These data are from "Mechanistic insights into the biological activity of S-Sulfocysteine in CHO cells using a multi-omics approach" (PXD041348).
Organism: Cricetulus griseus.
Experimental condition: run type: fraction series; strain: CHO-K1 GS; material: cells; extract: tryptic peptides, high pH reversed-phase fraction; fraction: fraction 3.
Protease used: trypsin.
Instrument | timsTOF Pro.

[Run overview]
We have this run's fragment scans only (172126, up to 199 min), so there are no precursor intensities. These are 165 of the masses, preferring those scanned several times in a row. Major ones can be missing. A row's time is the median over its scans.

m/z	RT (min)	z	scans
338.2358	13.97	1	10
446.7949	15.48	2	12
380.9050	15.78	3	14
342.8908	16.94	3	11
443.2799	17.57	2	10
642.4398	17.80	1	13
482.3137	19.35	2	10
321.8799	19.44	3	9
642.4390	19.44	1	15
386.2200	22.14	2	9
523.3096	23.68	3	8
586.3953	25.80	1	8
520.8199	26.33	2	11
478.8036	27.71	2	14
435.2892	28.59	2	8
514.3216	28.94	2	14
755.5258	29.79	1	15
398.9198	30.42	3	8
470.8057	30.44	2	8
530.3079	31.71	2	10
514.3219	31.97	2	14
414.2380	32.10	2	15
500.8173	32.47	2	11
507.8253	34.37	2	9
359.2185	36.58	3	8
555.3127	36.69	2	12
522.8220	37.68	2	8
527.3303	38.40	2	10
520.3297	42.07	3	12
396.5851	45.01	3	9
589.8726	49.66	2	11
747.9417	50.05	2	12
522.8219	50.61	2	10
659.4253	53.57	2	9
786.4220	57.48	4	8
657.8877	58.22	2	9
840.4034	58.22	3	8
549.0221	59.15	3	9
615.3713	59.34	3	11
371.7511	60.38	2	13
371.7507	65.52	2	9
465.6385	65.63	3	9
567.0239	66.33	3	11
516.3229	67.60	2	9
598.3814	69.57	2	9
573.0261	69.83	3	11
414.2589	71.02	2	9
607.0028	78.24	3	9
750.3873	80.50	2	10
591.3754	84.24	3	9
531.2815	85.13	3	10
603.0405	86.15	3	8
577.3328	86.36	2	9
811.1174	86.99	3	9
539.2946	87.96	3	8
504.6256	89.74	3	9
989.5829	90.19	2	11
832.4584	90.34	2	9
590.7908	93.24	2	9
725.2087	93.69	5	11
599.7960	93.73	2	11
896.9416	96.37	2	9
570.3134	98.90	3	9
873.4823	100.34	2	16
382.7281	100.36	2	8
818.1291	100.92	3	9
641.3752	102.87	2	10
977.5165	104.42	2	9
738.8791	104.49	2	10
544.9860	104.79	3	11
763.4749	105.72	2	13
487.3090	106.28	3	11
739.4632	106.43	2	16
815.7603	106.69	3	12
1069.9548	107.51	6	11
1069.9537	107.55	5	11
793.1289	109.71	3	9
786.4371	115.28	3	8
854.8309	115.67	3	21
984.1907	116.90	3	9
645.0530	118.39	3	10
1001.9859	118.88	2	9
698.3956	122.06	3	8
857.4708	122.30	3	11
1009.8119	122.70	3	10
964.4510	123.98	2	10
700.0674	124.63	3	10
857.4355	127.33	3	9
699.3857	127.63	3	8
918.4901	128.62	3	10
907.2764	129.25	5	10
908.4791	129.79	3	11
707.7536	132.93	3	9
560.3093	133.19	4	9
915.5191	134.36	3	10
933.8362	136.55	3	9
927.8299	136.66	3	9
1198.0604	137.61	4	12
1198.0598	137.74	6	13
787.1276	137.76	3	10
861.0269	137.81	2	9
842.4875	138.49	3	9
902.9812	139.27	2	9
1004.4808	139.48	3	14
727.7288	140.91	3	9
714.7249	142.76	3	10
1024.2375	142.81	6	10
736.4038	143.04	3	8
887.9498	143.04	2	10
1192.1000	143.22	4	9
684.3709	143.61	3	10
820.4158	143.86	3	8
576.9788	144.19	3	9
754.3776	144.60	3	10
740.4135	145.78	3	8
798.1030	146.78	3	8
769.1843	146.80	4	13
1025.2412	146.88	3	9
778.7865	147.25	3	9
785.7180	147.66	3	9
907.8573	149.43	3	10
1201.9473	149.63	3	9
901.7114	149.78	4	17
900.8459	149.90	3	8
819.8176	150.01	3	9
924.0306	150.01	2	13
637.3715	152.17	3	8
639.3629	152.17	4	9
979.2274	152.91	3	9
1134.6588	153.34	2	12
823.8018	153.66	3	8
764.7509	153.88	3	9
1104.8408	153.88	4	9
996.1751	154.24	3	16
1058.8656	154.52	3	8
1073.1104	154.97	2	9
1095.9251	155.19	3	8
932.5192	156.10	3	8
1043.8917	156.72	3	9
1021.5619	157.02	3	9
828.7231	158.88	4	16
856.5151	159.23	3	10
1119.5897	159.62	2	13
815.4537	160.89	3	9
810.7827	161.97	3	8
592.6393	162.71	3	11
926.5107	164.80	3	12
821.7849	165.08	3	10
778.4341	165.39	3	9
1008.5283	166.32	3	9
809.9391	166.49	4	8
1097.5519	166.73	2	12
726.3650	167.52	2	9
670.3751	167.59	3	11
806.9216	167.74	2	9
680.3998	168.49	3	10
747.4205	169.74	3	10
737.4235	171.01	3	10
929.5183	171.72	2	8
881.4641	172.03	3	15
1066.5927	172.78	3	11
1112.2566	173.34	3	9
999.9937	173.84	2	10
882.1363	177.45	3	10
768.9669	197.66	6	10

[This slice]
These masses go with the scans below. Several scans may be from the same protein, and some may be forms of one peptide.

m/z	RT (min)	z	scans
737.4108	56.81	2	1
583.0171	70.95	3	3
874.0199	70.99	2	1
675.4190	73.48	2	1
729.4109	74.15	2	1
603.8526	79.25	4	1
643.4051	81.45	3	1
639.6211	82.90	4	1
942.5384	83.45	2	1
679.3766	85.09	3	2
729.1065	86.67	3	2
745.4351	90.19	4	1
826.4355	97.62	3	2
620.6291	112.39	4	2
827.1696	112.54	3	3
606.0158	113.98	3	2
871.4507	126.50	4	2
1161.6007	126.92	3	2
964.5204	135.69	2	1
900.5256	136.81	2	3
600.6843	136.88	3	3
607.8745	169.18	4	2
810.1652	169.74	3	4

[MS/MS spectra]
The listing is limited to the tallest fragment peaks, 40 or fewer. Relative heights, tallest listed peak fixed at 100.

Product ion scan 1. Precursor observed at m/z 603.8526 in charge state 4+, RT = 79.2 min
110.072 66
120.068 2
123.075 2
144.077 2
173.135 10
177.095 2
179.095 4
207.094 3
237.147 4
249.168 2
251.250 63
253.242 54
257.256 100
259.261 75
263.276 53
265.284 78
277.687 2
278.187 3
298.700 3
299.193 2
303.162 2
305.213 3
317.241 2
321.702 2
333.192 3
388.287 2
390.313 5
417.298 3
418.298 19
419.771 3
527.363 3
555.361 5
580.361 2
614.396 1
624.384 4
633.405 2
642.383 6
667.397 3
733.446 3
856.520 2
Call: (tmtpro)-LHSLTQAK(tmtpro)EESEK(tmtpro), probability 0.99
Matched peaks:
  110.072 imm(H)
  418.298 b1
  642.383 b3
  555.361 b2
  624.384 b3-H2O
  527.363 a2
  278.187 b2++
  667.397 y3
  305.213 cleaved tag
  321.702 b3++
  580.361 y2
  856.520 b5
  614.396 a3

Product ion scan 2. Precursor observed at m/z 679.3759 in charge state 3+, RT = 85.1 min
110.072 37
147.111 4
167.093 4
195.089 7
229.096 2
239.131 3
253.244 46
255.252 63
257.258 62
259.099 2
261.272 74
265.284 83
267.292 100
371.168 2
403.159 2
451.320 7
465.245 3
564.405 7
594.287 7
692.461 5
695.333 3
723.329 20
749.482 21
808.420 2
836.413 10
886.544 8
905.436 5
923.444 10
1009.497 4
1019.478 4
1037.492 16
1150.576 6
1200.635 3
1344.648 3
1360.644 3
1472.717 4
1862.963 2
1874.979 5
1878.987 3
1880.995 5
Call: (tmtpro)-C(cam)EELSNLHGQLK(tmtpro), probability 0.99
Matched peaks:
  110.072 imm(H)
  749.482 y4
  723.329 b3
  1037.492 b6
  923.444 b5
  836.413 b4
  886.544 y5
  594.287 b2
  451.320 y1
  564.405 y2
  1150.576 b7
  905.436 b5-H2O
  692.461 y3
  1019.478 b6-H2O
  1009.497 a6
  1472.717 b10
  1344.648 b9
  695.333 a3
  465.245 b1
  808.420 a4

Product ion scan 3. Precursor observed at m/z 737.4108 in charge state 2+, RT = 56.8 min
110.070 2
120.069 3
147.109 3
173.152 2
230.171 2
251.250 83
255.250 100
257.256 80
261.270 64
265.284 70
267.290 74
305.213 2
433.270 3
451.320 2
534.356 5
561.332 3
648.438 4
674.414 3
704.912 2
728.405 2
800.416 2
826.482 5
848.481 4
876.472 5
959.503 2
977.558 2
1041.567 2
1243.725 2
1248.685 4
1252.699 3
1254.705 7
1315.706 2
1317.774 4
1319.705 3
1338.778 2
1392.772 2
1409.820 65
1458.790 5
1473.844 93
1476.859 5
Call: (tmtpro)-QQLSDM(ox)K(tmtpro), probability 0.90
Matched peaks:
  876.472 b5
  534.356 y2-CH4SO
  848.481 a5
  674.414 b3
  561.332 b2
  433.270 b1
  728.405 prec-H2O++
  451.320 y1
  800.416 y4
  977.558 y6-CH4SO
  305.213 cleaved tag
  1041.567 y6

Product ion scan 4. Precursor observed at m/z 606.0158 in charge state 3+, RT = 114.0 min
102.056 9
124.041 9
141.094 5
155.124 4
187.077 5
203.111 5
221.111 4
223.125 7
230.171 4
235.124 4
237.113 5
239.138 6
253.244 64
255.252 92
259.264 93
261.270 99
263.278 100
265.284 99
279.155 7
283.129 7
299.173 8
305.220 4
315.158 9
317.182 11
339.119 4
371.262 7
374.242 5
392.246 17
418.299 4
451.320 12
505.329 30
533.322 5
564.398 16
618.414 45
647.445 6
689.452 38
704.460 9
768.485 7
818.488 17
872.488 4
Call: (tmtpro)-SILAETEGM(ox)LK(tmtpro), probability 0.99
Matched peaks:
  618.414 b3
  689.452 b4
  505.329 b2
  392.246 b1
  818.488 b5
  564.398 y2
  451.320 y1
  704.460 y4-CH4SO
  102.056 imm(E)
  647.445 y3-CH4SO

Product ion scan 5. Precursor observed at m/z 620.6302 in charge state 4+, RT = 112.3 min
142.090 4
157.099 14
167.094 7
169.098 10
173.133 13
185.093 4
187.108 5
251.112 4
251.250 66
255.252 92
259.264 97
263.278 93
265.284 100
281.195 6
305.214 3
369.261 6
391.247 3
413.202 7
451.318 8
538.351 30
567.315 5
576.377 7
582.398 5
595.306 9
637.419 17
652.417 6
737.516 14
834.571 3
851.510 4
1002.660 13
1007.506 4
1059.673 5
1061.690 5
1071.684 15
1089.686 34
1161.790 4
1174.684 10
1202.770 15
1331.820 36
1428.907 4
Call: (tmtpro)-K(tmtpro)PPASLEPSLDVVSK(tmtpro), probability 0.99
Matched peaks:
  1331.820 b7
  1089.686 b5
  538.351 y2
  637.419 y3
  1202.770 b6
  1071.684 b5-H2O
  737.516 b1
  1002.660 b4
  595.306 int. PPASLE
  451.318 y1
  413.202 int. PSLD
  369.261 b1++
  1061.690 a5
  851.510 y5
  305.214 cleaved tag
  834.571 b2

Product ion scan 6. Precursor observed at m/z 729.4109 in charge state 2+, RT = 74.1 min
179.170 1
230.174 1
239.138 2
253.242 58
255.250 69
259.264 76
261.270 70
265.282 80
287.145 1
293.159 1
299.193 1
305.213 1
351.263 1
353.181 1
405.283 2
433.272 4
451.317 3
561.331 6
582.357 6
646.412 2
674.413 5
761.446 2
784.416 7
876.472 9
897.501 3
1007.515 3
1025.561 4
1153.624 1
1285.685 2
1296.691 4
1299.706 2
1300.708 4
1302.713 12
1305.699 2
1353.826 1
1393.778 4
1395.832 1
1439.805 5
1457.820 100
Relative to scan 3, this peptide measures about 16.00 Da lighter. The peaks in common include scan 3's b1, b2, b3, b5 and y1. Moved by the same mass: scan 3's y4 to 784.416, y6 to 1025.561.
Call: (tmtpro)-QQLSDMK(tmtpro), probability 0.90
Matched peaks:
  1457.820 prec
  876.472 b5
  784.416 y4
  582.357 y2
  561.331 b2
  674.413 b3
  1025.561 y6
  433.272 b1
  1007.515 b6
  451.317 y1
  897.501 y5
  761.446 b4
  646.412 a3
  305.213 cleaved tag

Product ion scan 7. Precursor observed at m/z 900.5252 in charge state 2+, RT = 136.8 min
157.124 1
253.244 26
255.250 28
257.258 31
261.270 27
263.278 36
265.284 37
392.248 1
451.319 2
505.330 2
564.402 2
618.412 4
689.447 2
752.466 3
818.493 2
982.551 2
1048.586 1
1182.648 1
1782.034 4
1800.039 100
Relative to scan 4, the neutral mass is about 15.99 Da lighter. Recurring here: scan 4's b1, b2, b3, b4, b5, y1 and y2.
Call: (tmtpro)-SILAETEGMLK(tmtpro), probability 0.90
Matched peaks:
  1800.039 prec
  618.412 b3
  752.466 y4
  818.493 b5
  505.330 b2
  564.402 y2
  451.319 y1
  689.447 b4
  982.551 y6
  392.248 b1
  1048.586 b7
  1182.648 y8

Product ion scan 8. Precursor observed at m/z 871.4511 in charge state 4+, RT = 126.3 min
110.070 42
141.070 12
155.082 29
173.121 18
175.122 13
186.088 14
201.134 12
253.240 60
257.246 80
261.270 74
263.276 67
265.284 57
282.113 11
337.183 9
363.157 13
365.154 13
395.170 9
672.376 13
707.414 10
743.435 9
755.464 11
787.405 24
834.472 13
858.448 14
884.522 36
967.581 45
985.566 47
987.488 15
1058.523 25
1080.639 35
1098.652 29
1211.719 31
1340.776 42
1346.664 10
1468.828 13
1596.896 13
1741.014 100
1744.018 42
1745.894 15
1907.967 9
Call: (tmtpro)-IHSIETLLEAGQAQNTQASQAEADQQQIR, probability 0.99
Matched peaks:
  985.566 b6
  110.070 imm(H)
  1340.776 b9
  884.522 b5
  1080.639 b7-H2O
  1211.719 b8
  1098.652 b7
  1058.523 y9
  787.405 y6
  987.488 y8
  858.448 y7
  834.472 b13++
  1468.828 b11
  175.122 y1
  672.376 y5
  1596.896 b12
  755.464 b4

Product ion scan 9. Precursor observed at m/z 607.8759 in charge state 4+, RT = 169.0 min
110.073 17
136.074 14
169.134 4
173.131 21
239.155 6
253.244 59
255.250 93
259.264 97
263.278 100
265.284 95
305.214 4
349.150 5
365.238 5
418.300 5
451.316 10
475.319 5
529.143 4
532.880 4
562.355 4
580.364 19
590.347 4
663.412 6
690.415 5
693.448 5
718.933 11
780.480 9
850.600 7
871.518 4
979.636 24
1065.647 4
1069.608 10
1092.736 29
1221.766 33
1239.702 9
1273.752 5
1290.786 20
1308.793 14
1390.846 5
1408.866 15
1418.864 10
Call: (tmtpro)-LK(tmtpro)ELESQVLSLEK(tmtpro), probability 0.99
Matched peaks:
  1221.766 b5
  1092.736 b4
  979.636 b3
  1290.786 b6-H2O
  580.364 y2
  1308.793 b6
  718.933 b7++
  451.316 y1
  1418.864 b7-H2O
  780.480 y4
  850.600 b2
  693.448 y3
  418.300 b1
  562.355 y2-H2O
  305.214 cleaved tag

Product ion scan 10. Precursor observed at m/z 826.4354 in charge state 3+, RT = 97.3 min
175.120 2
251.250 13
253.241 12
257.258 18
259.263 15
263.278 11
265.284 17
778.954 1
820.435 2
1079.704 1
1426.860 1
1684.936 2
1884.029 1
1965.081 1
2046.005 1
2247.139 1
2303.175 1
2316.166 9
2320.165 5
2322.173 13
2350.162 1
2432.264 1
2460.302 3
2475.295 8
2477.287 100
Call: (tmtpro)-QK(tmtpro)LTAEFEEAQSTAC(cam)R, probability 0.90
Matched peaks:
  2477.287 prec
  1684.936 b9
  820.435 prec-H2O+++
  175.120 y1
  1884.029 b11
  2303.175 b15
  1426.860 b7
  1079.704 b4

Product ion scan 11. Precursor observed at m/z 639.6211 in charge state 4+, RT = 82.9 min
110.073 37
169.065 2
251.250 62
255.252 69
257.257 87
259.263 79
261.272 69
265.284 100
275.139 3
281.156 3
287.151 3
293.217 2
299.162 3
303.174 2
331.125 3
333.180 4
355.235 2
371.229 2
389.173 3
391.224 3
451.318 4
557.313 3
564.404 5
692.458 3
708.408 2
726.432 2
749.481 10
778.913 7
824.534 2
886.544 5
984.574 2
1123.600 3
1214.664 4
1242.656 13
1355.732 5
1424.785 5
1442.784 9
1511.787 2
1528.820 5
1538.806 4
Against scan 2, the neutral mass is about 519.35 Da heavier. The peaks in common include scan 2's y1, y2, y3, y4 and y5. Shifted by that mass: that scan's b1 to 984.574 (b3 here), b3 to 1242.656 (b5 here), b5 to 1442.784 (b7 here).
Call: (tmtpro)-SK(tmtpro)C(cam)EELSNLHGQLK(tmtpro), probability 0.90
Matched peaks:
  110.073 imm(H)
  1242.656 b5
  749.481 y4
  1442.784 b7
  778.913 b8++
  1355.732 b6
  1424.785 b7-H2O
  564.404 y2
  886.544 y5
  1538.806 b8-H2O
  1214.664 a5
  451.318 y1
  557.313 b4++
  692.458 y3
  824.534 b2
  984.574 b3

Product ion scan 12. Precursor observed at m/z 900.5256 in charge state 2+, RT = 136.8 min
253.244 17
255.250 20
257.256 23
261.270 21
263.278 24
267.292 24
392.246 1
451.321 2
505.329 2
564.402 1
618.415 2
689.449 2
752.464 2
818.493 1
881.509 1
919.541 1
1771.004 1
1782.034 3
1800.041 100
The same precursor as scan 7 and at about the same time. Shared peaks include that scan's b1, b2, b3, b4, b5, y1, y2 and y4.
Call: (tmtpro)-SILAETEGMLK(tmtpro), probability 0.90
Matched peaks:
  1800.041 prec
  451.321 y1
  618.415 b3
  752.464 y4
  505.329 b2
  689.449 b4
  818.493 b5
  564.402 y2
  919.541 b6
  392.246 b1
  881.509 y5

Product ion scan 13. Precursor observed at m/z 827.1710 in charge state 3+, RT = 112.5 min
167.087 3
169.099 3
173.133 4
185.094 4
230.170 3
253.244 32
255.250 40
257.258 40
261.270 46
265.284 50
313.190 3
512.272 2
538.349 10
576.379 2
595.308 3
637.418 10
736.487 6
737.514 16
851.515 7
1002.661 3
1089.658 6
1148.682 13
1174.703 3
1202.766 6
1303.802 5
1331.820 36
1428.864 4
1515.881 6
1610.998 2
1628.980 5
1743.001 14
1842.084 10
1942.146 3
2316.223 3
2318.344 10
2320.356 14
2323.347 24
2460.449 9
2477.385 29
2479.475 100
Same neutral mass as scan 5, in a different charge state and at about the same time. The peaks in common include scan 5's b1, b4, b6, b7, y2, y3 and y5.
Call: (tmtpro)-K(tmtpro)PPASLEPSLDVVSK(tmtpro), probability 0.99
Matched peaks:
  2479.475 prec
  1331.820 b7
  737.514 b1
  1743.001 y14
  1148.682 y8
  637.418 y3
  538.349 y2
  851.515 y5
  1202.766 b6
  736.487 y4
  1515.881 b9
  1628.980 b10
  1428.864 b8
  1002.661 b4
  595.308 int. PPASLE
  1942.146 b13
  512.272 int. PSLDV

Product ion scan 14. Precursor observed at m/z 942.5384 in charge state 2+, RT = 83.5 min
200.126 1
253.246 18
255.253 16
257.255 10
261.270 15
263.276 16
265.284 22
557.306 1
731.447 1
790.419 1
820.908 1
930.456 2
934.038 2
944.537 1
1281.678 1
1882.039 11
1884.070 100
Call: (tmtpro)-ALNQATSQVESK(tmtpro), probability 0.60
Matched peaks:
  1884.070 prec
  934.038 prec-NH3++
  731.447 b4
  1281.678 y9

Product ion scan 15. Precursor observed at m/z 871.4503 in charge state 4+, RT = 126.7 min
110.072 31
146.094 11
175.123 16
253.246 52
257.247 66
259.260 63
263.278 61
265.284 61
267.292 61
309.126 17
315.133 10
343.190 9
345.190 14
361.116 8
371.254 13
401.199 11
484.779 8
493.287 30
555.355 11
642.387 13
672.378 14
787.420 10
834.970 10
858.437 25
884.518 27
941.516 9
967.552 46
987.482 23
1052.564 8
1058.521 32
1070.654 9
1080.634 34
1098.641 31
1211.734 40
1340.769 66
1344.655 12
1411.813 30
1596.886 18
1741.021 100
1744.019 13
Same precursor as scan 8 and at about the same time. Recurring here: that scan's b7, b8, b9, b12, y5, y7, y8 and y9.
Call: (tmtpro)-IHSIETLLEAGQAQNTQASQAEADQQQIR, probability 0.99
Matched peaks:
  1340.769 b9
  967.552 b6-H2O
  1211.734 b8
  1080.634 b7-H2O
  1058.521 y9
  1098.641 b7
  110.072 imm(H)
  1411.813 b10
  493.287 b6++
  884.518 b5
  858.437 y7
  987.482 y8
  1596.886 b12
  672.378 y5
  642.387 b3
  1344.655 y12
  555.355 b2
  1070.654 a7

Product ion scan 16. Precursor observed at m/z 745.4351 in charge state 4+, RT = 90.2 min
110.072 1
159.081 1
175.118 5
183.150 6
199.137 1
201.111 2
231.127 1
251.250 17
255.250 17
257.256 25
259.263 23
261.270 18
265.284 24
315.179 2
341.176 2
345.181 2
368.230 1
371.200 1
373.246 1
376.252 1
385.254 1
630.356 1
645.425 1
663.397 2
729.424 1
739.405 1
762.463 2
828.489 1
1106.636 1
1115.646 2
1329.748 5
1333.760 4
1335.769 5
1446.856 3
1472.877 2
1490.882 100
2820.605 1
Call: (tmtpro)-QVLQLQASHK(tmtpro)ESEEALQK(tmtpro), probability 0.60
Matched peaks:
  645.425 b3
  739.405 b14+++
  110.072 imm(H)
Probably co-isolated: (tmtpro)-ASSIVVSGTPIR [z=2] - y1 175.118, y3 385.254, y6 630.356, b4 663.397, y7 729.424, b5 762.463, y8 828.489, b9 1106.636, y11 1115.646

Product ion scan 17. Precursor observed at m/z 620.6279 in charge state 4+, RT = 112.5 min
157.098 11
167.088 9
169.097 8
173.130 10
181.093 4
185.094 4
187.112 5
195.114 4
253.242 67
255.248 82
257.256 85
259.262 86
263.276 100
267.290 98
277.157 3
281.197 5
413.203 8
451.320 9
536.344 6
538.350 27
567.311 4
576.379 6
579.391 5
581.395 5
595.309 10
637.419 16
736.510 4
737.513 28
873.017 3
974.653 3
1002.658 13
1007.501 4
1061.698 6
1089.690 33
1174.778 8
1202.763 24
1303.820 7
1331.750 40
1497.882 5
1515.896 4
Same neutral mass as scan 13, in a different charge state and at about the same time. Recurring here: that scan's b1, b4, b6, b9, y2 and y3.
Call: (tmtpro)-K(tmtpro)PPASLEPSLDVVSK(tmtpro), probability 0.99
Matched peaks:
  1089.690 b5
  737.513 b1
  538.350 y2
  1202.763 b6
  637.419 y3
  1002.658 b4
  451.320 y1
  1174.778 a6
  536.344 b5-H2O++
  1061.698 a5
  1497.882 b9-H2O
  1515.896 b9

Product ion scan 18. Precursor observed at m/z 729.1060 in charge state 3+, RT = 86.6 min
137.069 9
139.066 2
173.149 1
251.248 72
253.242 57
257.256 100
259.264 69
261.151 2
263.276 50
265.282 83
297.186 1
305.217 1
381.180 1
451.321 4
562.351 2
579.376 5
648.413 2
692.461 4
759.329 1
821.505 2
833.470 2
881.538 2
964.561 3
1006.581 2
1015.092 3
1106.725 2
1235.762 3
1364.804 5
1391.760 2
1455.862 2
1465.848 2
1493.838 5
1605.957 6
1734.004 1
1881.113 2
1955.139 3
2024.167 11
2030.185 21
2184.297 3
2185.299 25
Call: (tmtpro)-AK(tmtpro)VGAAEEELQK(tmtpro), probability 0.90
Matched peaks:
  2185.299 prec
  1364.804 b8
  1493.838 b9
  579.376 y2
  451.321 y1
  692.461 y3
  1235.762 b7
  1465.848 a9
  821.505 y4
  1106.725 b6
  562.351 y2-NH3
  305.217 cleaved tag

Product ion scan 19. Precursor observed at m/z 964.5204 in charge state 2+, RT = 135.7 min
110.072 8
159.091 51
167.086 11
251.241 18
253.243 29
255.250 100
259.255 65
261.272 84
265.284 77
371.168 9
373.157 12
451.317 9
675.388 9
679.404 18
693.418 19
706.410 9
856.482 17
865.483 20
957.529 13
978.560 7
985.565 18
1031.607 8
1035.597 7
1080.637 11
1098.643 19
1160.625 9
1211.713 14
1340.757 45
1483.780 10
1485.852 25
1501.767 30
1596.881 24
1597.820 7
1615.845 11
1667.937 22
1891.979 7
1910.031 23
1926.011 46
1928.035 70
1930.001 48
Compared with scan 15, this peptide measures about 1554.75 Da lighter. Recurring here: scan 15's b7, b8, b9 and b12.
Call: (tmtpro)-IHSIETLLEAGQAQN, probability 0.99
Matched peaks:
  1928.035 prec
  1340.757 b9
  1596.881 b12
  1667.937 b13
  1098.643 b7
  985.565 b6
  1211.713 b8
  1080.637 b7-H2O
  706.410 b10++
  110.072 imm(H)

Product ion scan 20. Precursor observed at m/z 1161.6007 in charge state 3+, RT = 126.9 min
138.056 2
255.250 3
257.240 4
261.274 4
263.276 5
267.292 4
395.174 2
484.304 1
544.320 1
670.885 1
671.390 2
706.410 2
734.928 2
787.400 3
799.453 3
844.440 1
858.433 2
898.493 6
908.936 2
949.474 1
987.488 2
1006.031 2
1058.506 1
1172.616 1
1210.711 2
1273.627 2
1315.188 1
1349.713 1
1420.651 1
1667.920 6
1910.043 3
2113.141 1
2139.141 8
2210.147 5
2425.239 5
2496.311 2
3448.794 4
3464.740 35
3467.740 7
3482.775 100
Same neutral mass as scan 8, in a different charge state. The peaks in common include that scan's y6, y7, y8 and y9.
Call: (tmtpro)-IHSIETLLEAGQAQNTQASQAEADQQQIR, probability 0.99
Matched peaks:
  3482.775 prec
  2139.141 b17
  1667.920 b13
  898.493 b14++
  2425.239 b20
  2210.147 b18
  787.400 y6
  1910.043 b15
  987.488 y8
  1273.627 y11
  734.928 b11++
  706.410 b10++
  858.433 y7
  1006.031 b16++
  2496.311 b21
  544.320 y4
  1058.506 y9
  670.885 b9++

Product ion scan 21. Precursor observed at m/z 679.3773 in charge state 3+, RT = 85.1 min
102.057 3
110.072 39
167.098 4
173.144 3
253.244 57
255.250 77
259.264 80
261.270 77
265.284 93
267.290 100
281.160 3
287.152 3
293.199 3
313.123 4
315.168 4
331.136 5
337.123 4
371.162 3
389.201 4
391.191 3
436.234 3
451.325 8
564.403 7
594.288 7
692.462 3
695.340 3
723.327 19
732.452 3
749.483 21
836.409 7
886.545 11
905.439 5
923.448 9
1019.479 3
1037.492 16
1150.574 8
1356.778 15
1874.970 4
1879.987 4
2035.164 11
The same precursor as scan 2 and at about the same time. Shared peaks include that scan's b5, b6, b7, y1, y2, y3, y4 and y5.
Call: (tmtpro)-C(cam)EELSNLHGQLK(tmtpro), probability 0.99
Matched peaks:
  110.072 imm(H)
  749.483 y4
  723.327 b3
  1037.492 b6
  886.545 y5
  923.448 b5
  1150.574 b7
  451.325 y1
  594.288 b2
  564.403 y2
  836.409 b4
  905.439 b5-H2O
  315.168 int. LSN
  692.462 y3
  732.452 y4-NH3
  1019.479 b6-H2O
  695.340 a3
  436.234 int. LHGQ

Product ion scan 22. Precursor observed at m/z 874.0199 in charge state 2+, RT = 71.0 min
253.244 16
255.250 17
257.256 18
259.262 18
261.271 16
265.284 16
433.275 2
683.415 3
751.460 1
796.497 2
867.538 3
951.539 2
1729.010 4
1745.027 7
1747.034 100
Call: (tmtpro)-QLHLAEAQTK(tmtpro), probability 0.90
Matched peaks:
  1747.034 prec
  683.415 b3
  867.538 b5
  951.539 y6
  433.275 b1
  796.497 b4
  751.460 y4

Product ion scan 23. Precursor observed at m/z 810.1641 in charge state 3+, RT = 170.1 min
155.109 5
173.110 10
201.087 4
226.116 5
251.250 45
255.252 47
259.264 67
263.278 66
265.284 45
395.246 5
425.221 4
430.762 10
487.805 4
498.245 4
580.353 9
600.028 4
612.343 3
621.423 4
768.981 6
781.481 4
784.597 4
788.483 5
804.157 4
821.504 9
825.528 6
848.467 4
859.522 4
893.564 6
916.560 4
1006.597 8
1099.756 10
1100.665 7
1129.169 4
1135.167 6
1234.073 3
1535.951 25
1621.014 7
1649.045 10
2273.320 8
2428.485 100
Call: (tmtpro)-LK(tmtpro)ELESQVLSLEK(tmtpro), probability 0.90
Matched peaks:
  2428.485 prec
  1535.951 b8
  1649.045 b9
  580.353 y2
  1621.014 a9
  893.564 y5
  487.805 y6-H2O++
  859.522 b10-H2O++
  916.560 b11-NH3++
  804.157 prec-H2O+++
Probably co-isolated: (tmtpro)-ALVAEALQVPQLAAEAVK(tmtpro) [z=3] - y3 621.423, b5 788.483, y5 821.504, b8 1100.665

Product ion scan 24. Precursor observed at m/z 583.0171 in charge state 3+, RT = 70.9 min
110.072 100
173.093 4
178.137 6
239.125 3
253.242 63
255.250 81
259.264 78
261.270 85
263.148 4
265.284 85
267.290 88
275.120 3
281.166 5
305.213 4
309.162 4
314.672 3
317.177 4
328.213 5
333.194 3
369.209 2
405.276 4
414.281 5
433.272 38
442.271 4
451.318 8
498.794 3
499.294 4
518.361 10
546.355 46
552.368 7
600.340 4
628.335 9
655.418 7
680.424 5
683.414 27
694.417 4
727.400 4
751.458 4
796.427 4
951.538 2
The same neutral mass as scan 22, in a different charge state and at about the same time. Shared peaks include scan 22's b1, b3, y4 and y6.
Call: (tmtpro)-QLHLAEAQTK(tmtpro), probability 0.99
Matched peaks:
  110.072 imm(H)
  546.355 b2
  433.272 b1
  683.414 b3
  518.361 a2
  451.318 y1
  655.418 a3
  552.368 y2
  680.424 y3
  751.458 y4
  405.276 a1
  305.213 cleaved tag
  498.794 b6++
  951.538 y6

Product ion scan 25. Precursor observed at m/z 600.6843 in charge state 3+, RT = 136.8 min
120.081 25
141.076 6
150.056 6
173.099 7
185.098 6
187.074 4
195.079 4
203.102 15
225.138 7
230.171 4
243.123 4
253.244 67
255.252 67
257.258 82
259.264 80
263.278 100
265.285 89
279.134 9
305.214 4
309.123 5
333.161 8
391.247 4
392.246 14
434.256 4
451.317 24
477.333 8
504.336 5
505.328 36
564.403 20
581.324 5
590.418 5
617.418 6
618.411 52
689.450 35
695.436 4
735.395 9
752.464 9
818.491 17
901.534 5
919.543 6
Same neutral mass as scan 7, at another charge and at about the same time. Shared peaks include that scan's b1, b2, b3, b4, b5, y1, y2 and y4.
Call: (tmtpro)-SILAETEGMLK(tmtpro), probability 0.99
Matched peaks:
  618.411 b3
  505.328 b2
  689.450 b4
  451.317 y1
  564.403 y2
  818.491 b5
  392.246 b1
  752.464 y4
  477.333 a2
  919.543 b6
  590.418 a3
  901.534 b6-H2O
  695.436 y3
  305.214 cleaved tag

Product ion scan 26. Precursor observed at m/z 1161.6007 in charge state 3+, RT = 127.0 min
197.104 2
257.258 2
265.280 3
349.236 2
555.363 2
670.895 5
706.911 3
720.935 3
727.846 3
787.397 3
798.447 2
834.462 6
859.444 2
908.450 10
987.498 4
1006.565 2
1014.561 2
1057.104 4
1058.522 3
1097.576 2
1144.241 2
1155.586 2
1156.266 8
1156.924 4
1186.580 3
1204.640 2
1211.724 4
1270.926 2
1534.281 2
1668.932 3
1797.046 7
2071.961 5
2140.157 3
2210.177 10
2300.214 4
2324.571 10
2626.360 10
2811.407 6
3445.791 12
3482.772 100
The same precursor as scan 20 and at about the same time. Shared peaks include that scan's b9++, b18, y6, y8 and y9.
Call: (tmtpro)-IHSIETLLEAGQAQNTQASQAEADQQQIR, probability 0.90
Matched peaks:
  3482.772 prec
  2210.177 b18
  908.450 y16++
  834.462 b13++
  2811.407 b24
  670.895 b9++
  2071.961 y19
  987.498 y8
  1211.724 b8
  1186.580 y10
  787.397 y6
  1058.522 y9
  727.846 y13-H2O++
  1534.281 b26++
  1155.586 prec-H2O+++
  555.363 b2
  1204.640 b20-NH3++

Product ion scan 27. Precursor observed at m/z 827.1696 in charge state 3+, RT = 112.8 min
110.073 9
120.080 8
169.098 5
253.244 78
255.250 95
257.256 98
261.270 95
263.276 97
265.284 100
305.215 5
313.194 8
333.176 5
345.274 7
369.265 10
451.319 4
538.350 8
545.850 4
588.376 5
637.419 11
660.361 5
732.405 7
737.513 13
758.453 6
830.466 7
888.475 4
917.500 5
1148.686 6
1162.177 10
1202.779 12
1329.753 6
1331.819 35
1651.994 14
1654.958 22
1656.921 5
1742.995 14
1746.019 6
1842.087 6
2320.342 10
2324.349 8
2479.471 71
The same precursor as scan 13 and at about the same time. Shared peaks include that scan's b1, b6, b7, y2, y3, y8 and y14.
Call: (tmtpro)-K(tmtpro)PPASLEPSLDVVSK(tmtpro), probability 0.90
Matched peaks:
  1331.819 b7
  1742.995 y14
  737.513 b1
  1202.779 b6
  637.419 y3
  369.265 b1++
  538.350 y2
  1148.686 y8
  758.453 b9++
  305.215 cleaved tag
  451.319 y1

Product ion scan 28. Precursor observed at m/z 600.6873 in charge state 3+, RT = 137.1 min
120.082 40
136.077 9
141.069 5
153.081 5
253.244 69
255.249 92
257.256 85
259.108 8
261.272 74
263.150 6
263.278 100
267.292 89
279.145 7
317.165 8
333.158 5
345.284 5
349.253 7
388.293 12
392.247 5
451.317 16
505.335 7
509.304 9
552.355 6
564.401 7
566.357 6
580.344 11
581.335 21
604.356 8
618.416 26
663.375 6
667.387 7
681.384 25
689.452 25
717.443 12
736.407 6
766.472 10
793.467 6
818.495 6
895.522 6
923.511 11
Same neutral mass as scan 12, in a different charge state and at about the same time. The peaks in common include scan 12's b1, b2, b3, b4, b5, y1 and y2.
Call: (tmtpro)-SILAETEGMLK(tmtpro), probability 0.90
Matched peaks:
  618.416 b3
  689.452 b4
  451.317 y1
  505.335 b2
  564.401 y2
  818.495 b5
  392.247 b1

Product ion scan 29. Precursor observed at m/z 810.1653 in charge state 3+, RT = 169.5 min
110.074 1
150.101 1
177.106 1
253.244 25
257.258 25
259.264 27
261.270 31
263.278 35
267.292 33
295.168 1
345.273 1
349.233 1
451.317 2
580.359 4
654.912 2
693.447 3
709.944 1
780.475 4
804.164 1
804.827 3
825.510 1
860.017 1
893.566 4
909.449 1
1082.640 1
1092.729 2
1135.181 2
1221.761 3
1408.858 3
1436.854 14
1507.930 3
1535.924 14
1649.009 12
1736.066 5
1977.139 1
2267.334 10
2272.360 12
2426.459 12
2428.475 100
Same neutral mass as scan 9, in a different charge state. The peaks in common include that scan's b4, b5, y1, y2, y3 and y4.
Call: (tmtpro)-LK(tmtpro)ELESQVLSLEK(tmtpro), probability 0.99
Matched peaks:
  2428.475 prec
  1535.924 b8
  1436.854 b7
  1649.009 b9
  1736.066 b10
  780.475 y4
  893.566 y5
  580.359 y2
  1221.761 b5
  1507.930 a8
  693.447 y3
  1408.858 a7
  451.317 y1
  654.912 b6++
  1092.729 b4
  860.017 b10-NH3++
  804.164 prec-H2O+++

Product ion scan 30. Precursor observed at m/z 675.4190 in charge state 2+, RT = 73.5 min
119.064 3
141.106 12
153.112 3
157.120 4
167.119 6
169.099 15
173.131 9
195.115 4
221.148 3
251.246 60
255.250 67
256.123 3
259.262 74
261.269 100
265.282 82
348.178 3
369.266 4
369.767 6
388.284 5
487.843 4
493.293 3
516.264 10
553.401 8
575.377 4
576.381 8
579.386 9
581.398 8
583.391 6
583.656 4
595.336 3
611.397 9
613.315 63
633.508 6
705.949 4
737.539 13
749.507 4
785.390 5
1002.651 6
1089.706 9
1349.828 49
Call: (tmtpro)-K(tmtpro)PPASLE, probability 0.50
Matched peaks:
  613.315 y6
  1349.828 prec
  516.264 y5
  1089.706 b5
  1002.651 b4
  348.178 y3

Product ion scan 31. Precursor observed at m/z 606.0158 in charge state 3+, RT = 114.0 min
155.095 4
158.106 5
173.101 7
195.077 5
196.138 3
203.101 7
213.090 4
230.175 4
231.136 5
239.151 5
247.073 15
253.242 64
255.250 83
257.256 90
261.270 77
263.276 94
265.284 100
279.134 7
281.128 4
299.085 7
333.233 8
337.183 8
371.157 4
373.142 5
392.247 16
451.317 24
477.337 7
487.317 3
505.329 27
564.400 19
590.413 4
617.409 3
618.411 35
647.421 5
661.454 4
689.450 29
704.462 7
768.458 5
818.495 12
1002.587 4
The same precursor as scan 4 and at about the same time. The peaks in common include that scan's b1, b2, b3, b4, b5, y1 and y2.
Call: (tmtpro)-SILAETEGM(ox)LK(tmtpro), probability 0.99
Matched peaks:
  618.411 b3
  689.450 b4
  505.329 b2
  451.317 y1
  564.400 y2
  392.247 b1
  818.495 b5
  477.337 a2
  704.462 y4-CH4SO
  768.458 y4
  661.454 a4
  590.413 a3
  487.317 b2-H2O

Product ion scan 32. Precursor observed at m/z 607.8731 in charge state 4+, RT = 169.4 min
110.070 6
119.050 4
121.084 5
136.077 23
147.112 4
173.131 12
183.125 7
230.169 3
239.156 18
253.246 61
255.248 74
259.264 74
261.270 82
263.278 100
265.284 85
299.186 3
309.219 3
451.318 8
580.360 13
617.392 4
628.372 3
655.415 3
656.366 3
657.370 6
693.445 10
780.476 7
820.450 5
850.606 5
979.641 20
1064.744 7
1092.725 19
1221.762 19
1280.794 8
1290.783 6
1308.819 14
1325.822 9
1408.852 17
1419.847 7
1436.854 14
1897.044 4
Same neutral mass as scan 29, at another charge and at about the same time. Shared peaks include that scan's b4, b5, b7, y1, y2, y3 and y4.
Call: (tmtpro)-LK(tmtpro)ELESQVLSLEK(tmtpro), probability 0.99
Matched peaks:
  979.641 b3
  1221.762 b5
  1092.725 b4
  1436.854 b7
  580.360 y2
  693.445 y3
  451.318 y1
  780.476 y4
  1290.783 b6-H2O
  850.606 b2

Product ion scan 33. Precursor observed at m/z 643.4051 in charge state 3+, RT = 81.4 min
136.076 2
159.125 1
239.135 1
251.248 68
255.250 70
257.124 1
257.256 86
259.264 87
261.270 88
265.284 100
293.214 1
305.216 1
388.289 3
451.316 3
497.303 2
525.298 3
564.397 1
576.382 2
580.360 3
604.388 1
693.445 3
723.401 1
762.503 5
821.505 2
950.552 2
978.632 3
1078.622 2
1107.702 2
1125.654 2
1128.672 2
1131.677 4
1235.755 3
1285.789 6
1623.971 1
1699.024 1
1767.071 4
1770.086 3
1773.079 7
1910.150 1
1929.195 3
Call: (tmtpro)-K(tmtpro)LQEQLEK(tmtpro), probability 0.90
Matched peaks:
  1235.755 b5
  451.316 y1
  693.445 y3
  580.360 y2
  821.505 y4
  1107.702 b4
  1078.622 y6
  950.552 y5
  305.216 cleaved tag

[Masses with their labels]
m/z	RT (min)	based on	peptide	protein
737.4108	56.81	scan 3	(tmtpro)-QQLSDM(ox)K(tmtpro)	Rrbp1
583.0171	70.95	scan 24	(tmtpro)-QLHLAEAQTK(tmtpro)	Rrbp1
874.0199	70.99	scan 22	(tmtpro)-QLHLAEAQTK(tmtpro)	Rrbp1
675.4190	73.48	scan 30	(tmtpro)-K(tmtpro)PPASLE (only a guess)	Rrbp1, if the peptide is right
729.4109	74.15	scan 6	(tmtpro)-QQLSDMK(tmtpro)	Rrbp1
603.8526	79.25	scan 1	(tmtpro)-LHSLTQAK(tmtpro)EESEK(tmtpro)	Rrbp1
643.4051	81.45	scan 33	(tmtpro)-K(tmtpro)LQEQLEK(tmtpro)	Rrbp1
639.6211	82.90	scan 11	(tmtpro)-SK(tmtpro)C(cam)EELSNLHGQLK(tmtpro)	Rrbp1
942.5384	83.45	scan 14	(tmtpro)-ALNQATSQVESK(tmtpro) (uncertain)	Rrbp1, if the peptide is right
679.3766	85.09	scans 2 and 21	(tmtpro)-C(cam)EELSNLHGQLK(tmtpro)	Rrbp1
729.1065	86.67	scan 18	(tmtpro)-AK(tmtpro)VGAAEEELQK(tmtpro)	Rrbp1
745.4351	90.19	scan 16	(tmtpro)-QVLQLQASHK(tmtpro)ESEEALQK(tmtpro) (uncertain)	Rrbp1, if the peptide is right
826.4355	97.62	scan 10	(tmtpro)-QK(tmtpro)LTAEFEEAQSTAC(cam)R	Rrbp1
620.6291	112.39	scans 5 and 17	(tmtpro)-K(tmtpro)PPASLEPSLDVVSK(tmtpro)	Rrbp1
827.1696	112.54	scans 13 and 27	(tmtpro)-K(tmtpro)PPASLEPSLDVVSK(tmtpro)	Rrbp1
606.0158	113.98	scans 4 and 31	(tmtpro)-SILAETEGM(ox)LK(tmtpro)	Rrbp1
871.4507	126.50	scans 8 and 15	(tmtpro)-IHSIETLLEAGQAQNTQASQAEADQQQIR	Rrbp1
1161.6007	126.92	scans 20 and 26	(tmtpro)-IHSIETLLEAGQAQNTQASQAEADQQQIR	Rrbp1
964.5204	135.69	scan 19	(tmtpro)-IHSIETLLEAGQAQN	Rrbp1
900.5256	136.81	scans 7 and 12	(tmtpro)-SILAETEGMLK(tmtpro)	Rrbp1
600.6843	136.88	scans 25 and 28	(tmtpro)-SILAETEGMLK(tmtpro)	Rrbp1
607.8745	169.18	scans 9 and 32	(tmtpro)-LK(tmtpro)ELESQVLSLEK(tmtpro)	Rrbp1
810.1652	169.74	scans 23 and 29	(tmtpro)-LK(tmtpro)ELESQVLSLEK(tmtpro)	Rrbp1

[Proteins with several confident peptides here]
- Scans 1, 2, 3, 4, 5, 6, 7, 8, 9, 10, 11, 12, 13, 15, 17, 18, 19, 20, 21, 22, 23, 24, 25, 26, 27, 28, 29, 31, 32 and 33: 13 peptides of Ribosome-binding protein 1 (Rrbp1, A0A9J7G634). These scans cover residues 1053-1066, 1079-1120, 1161-1183, 1218-1232, 1252-1262, 1277-1288, 1375-1381, 1424-1439 and 1506-1513 of its 1526 residues. Scans 14, 16 and 30 may belong here too.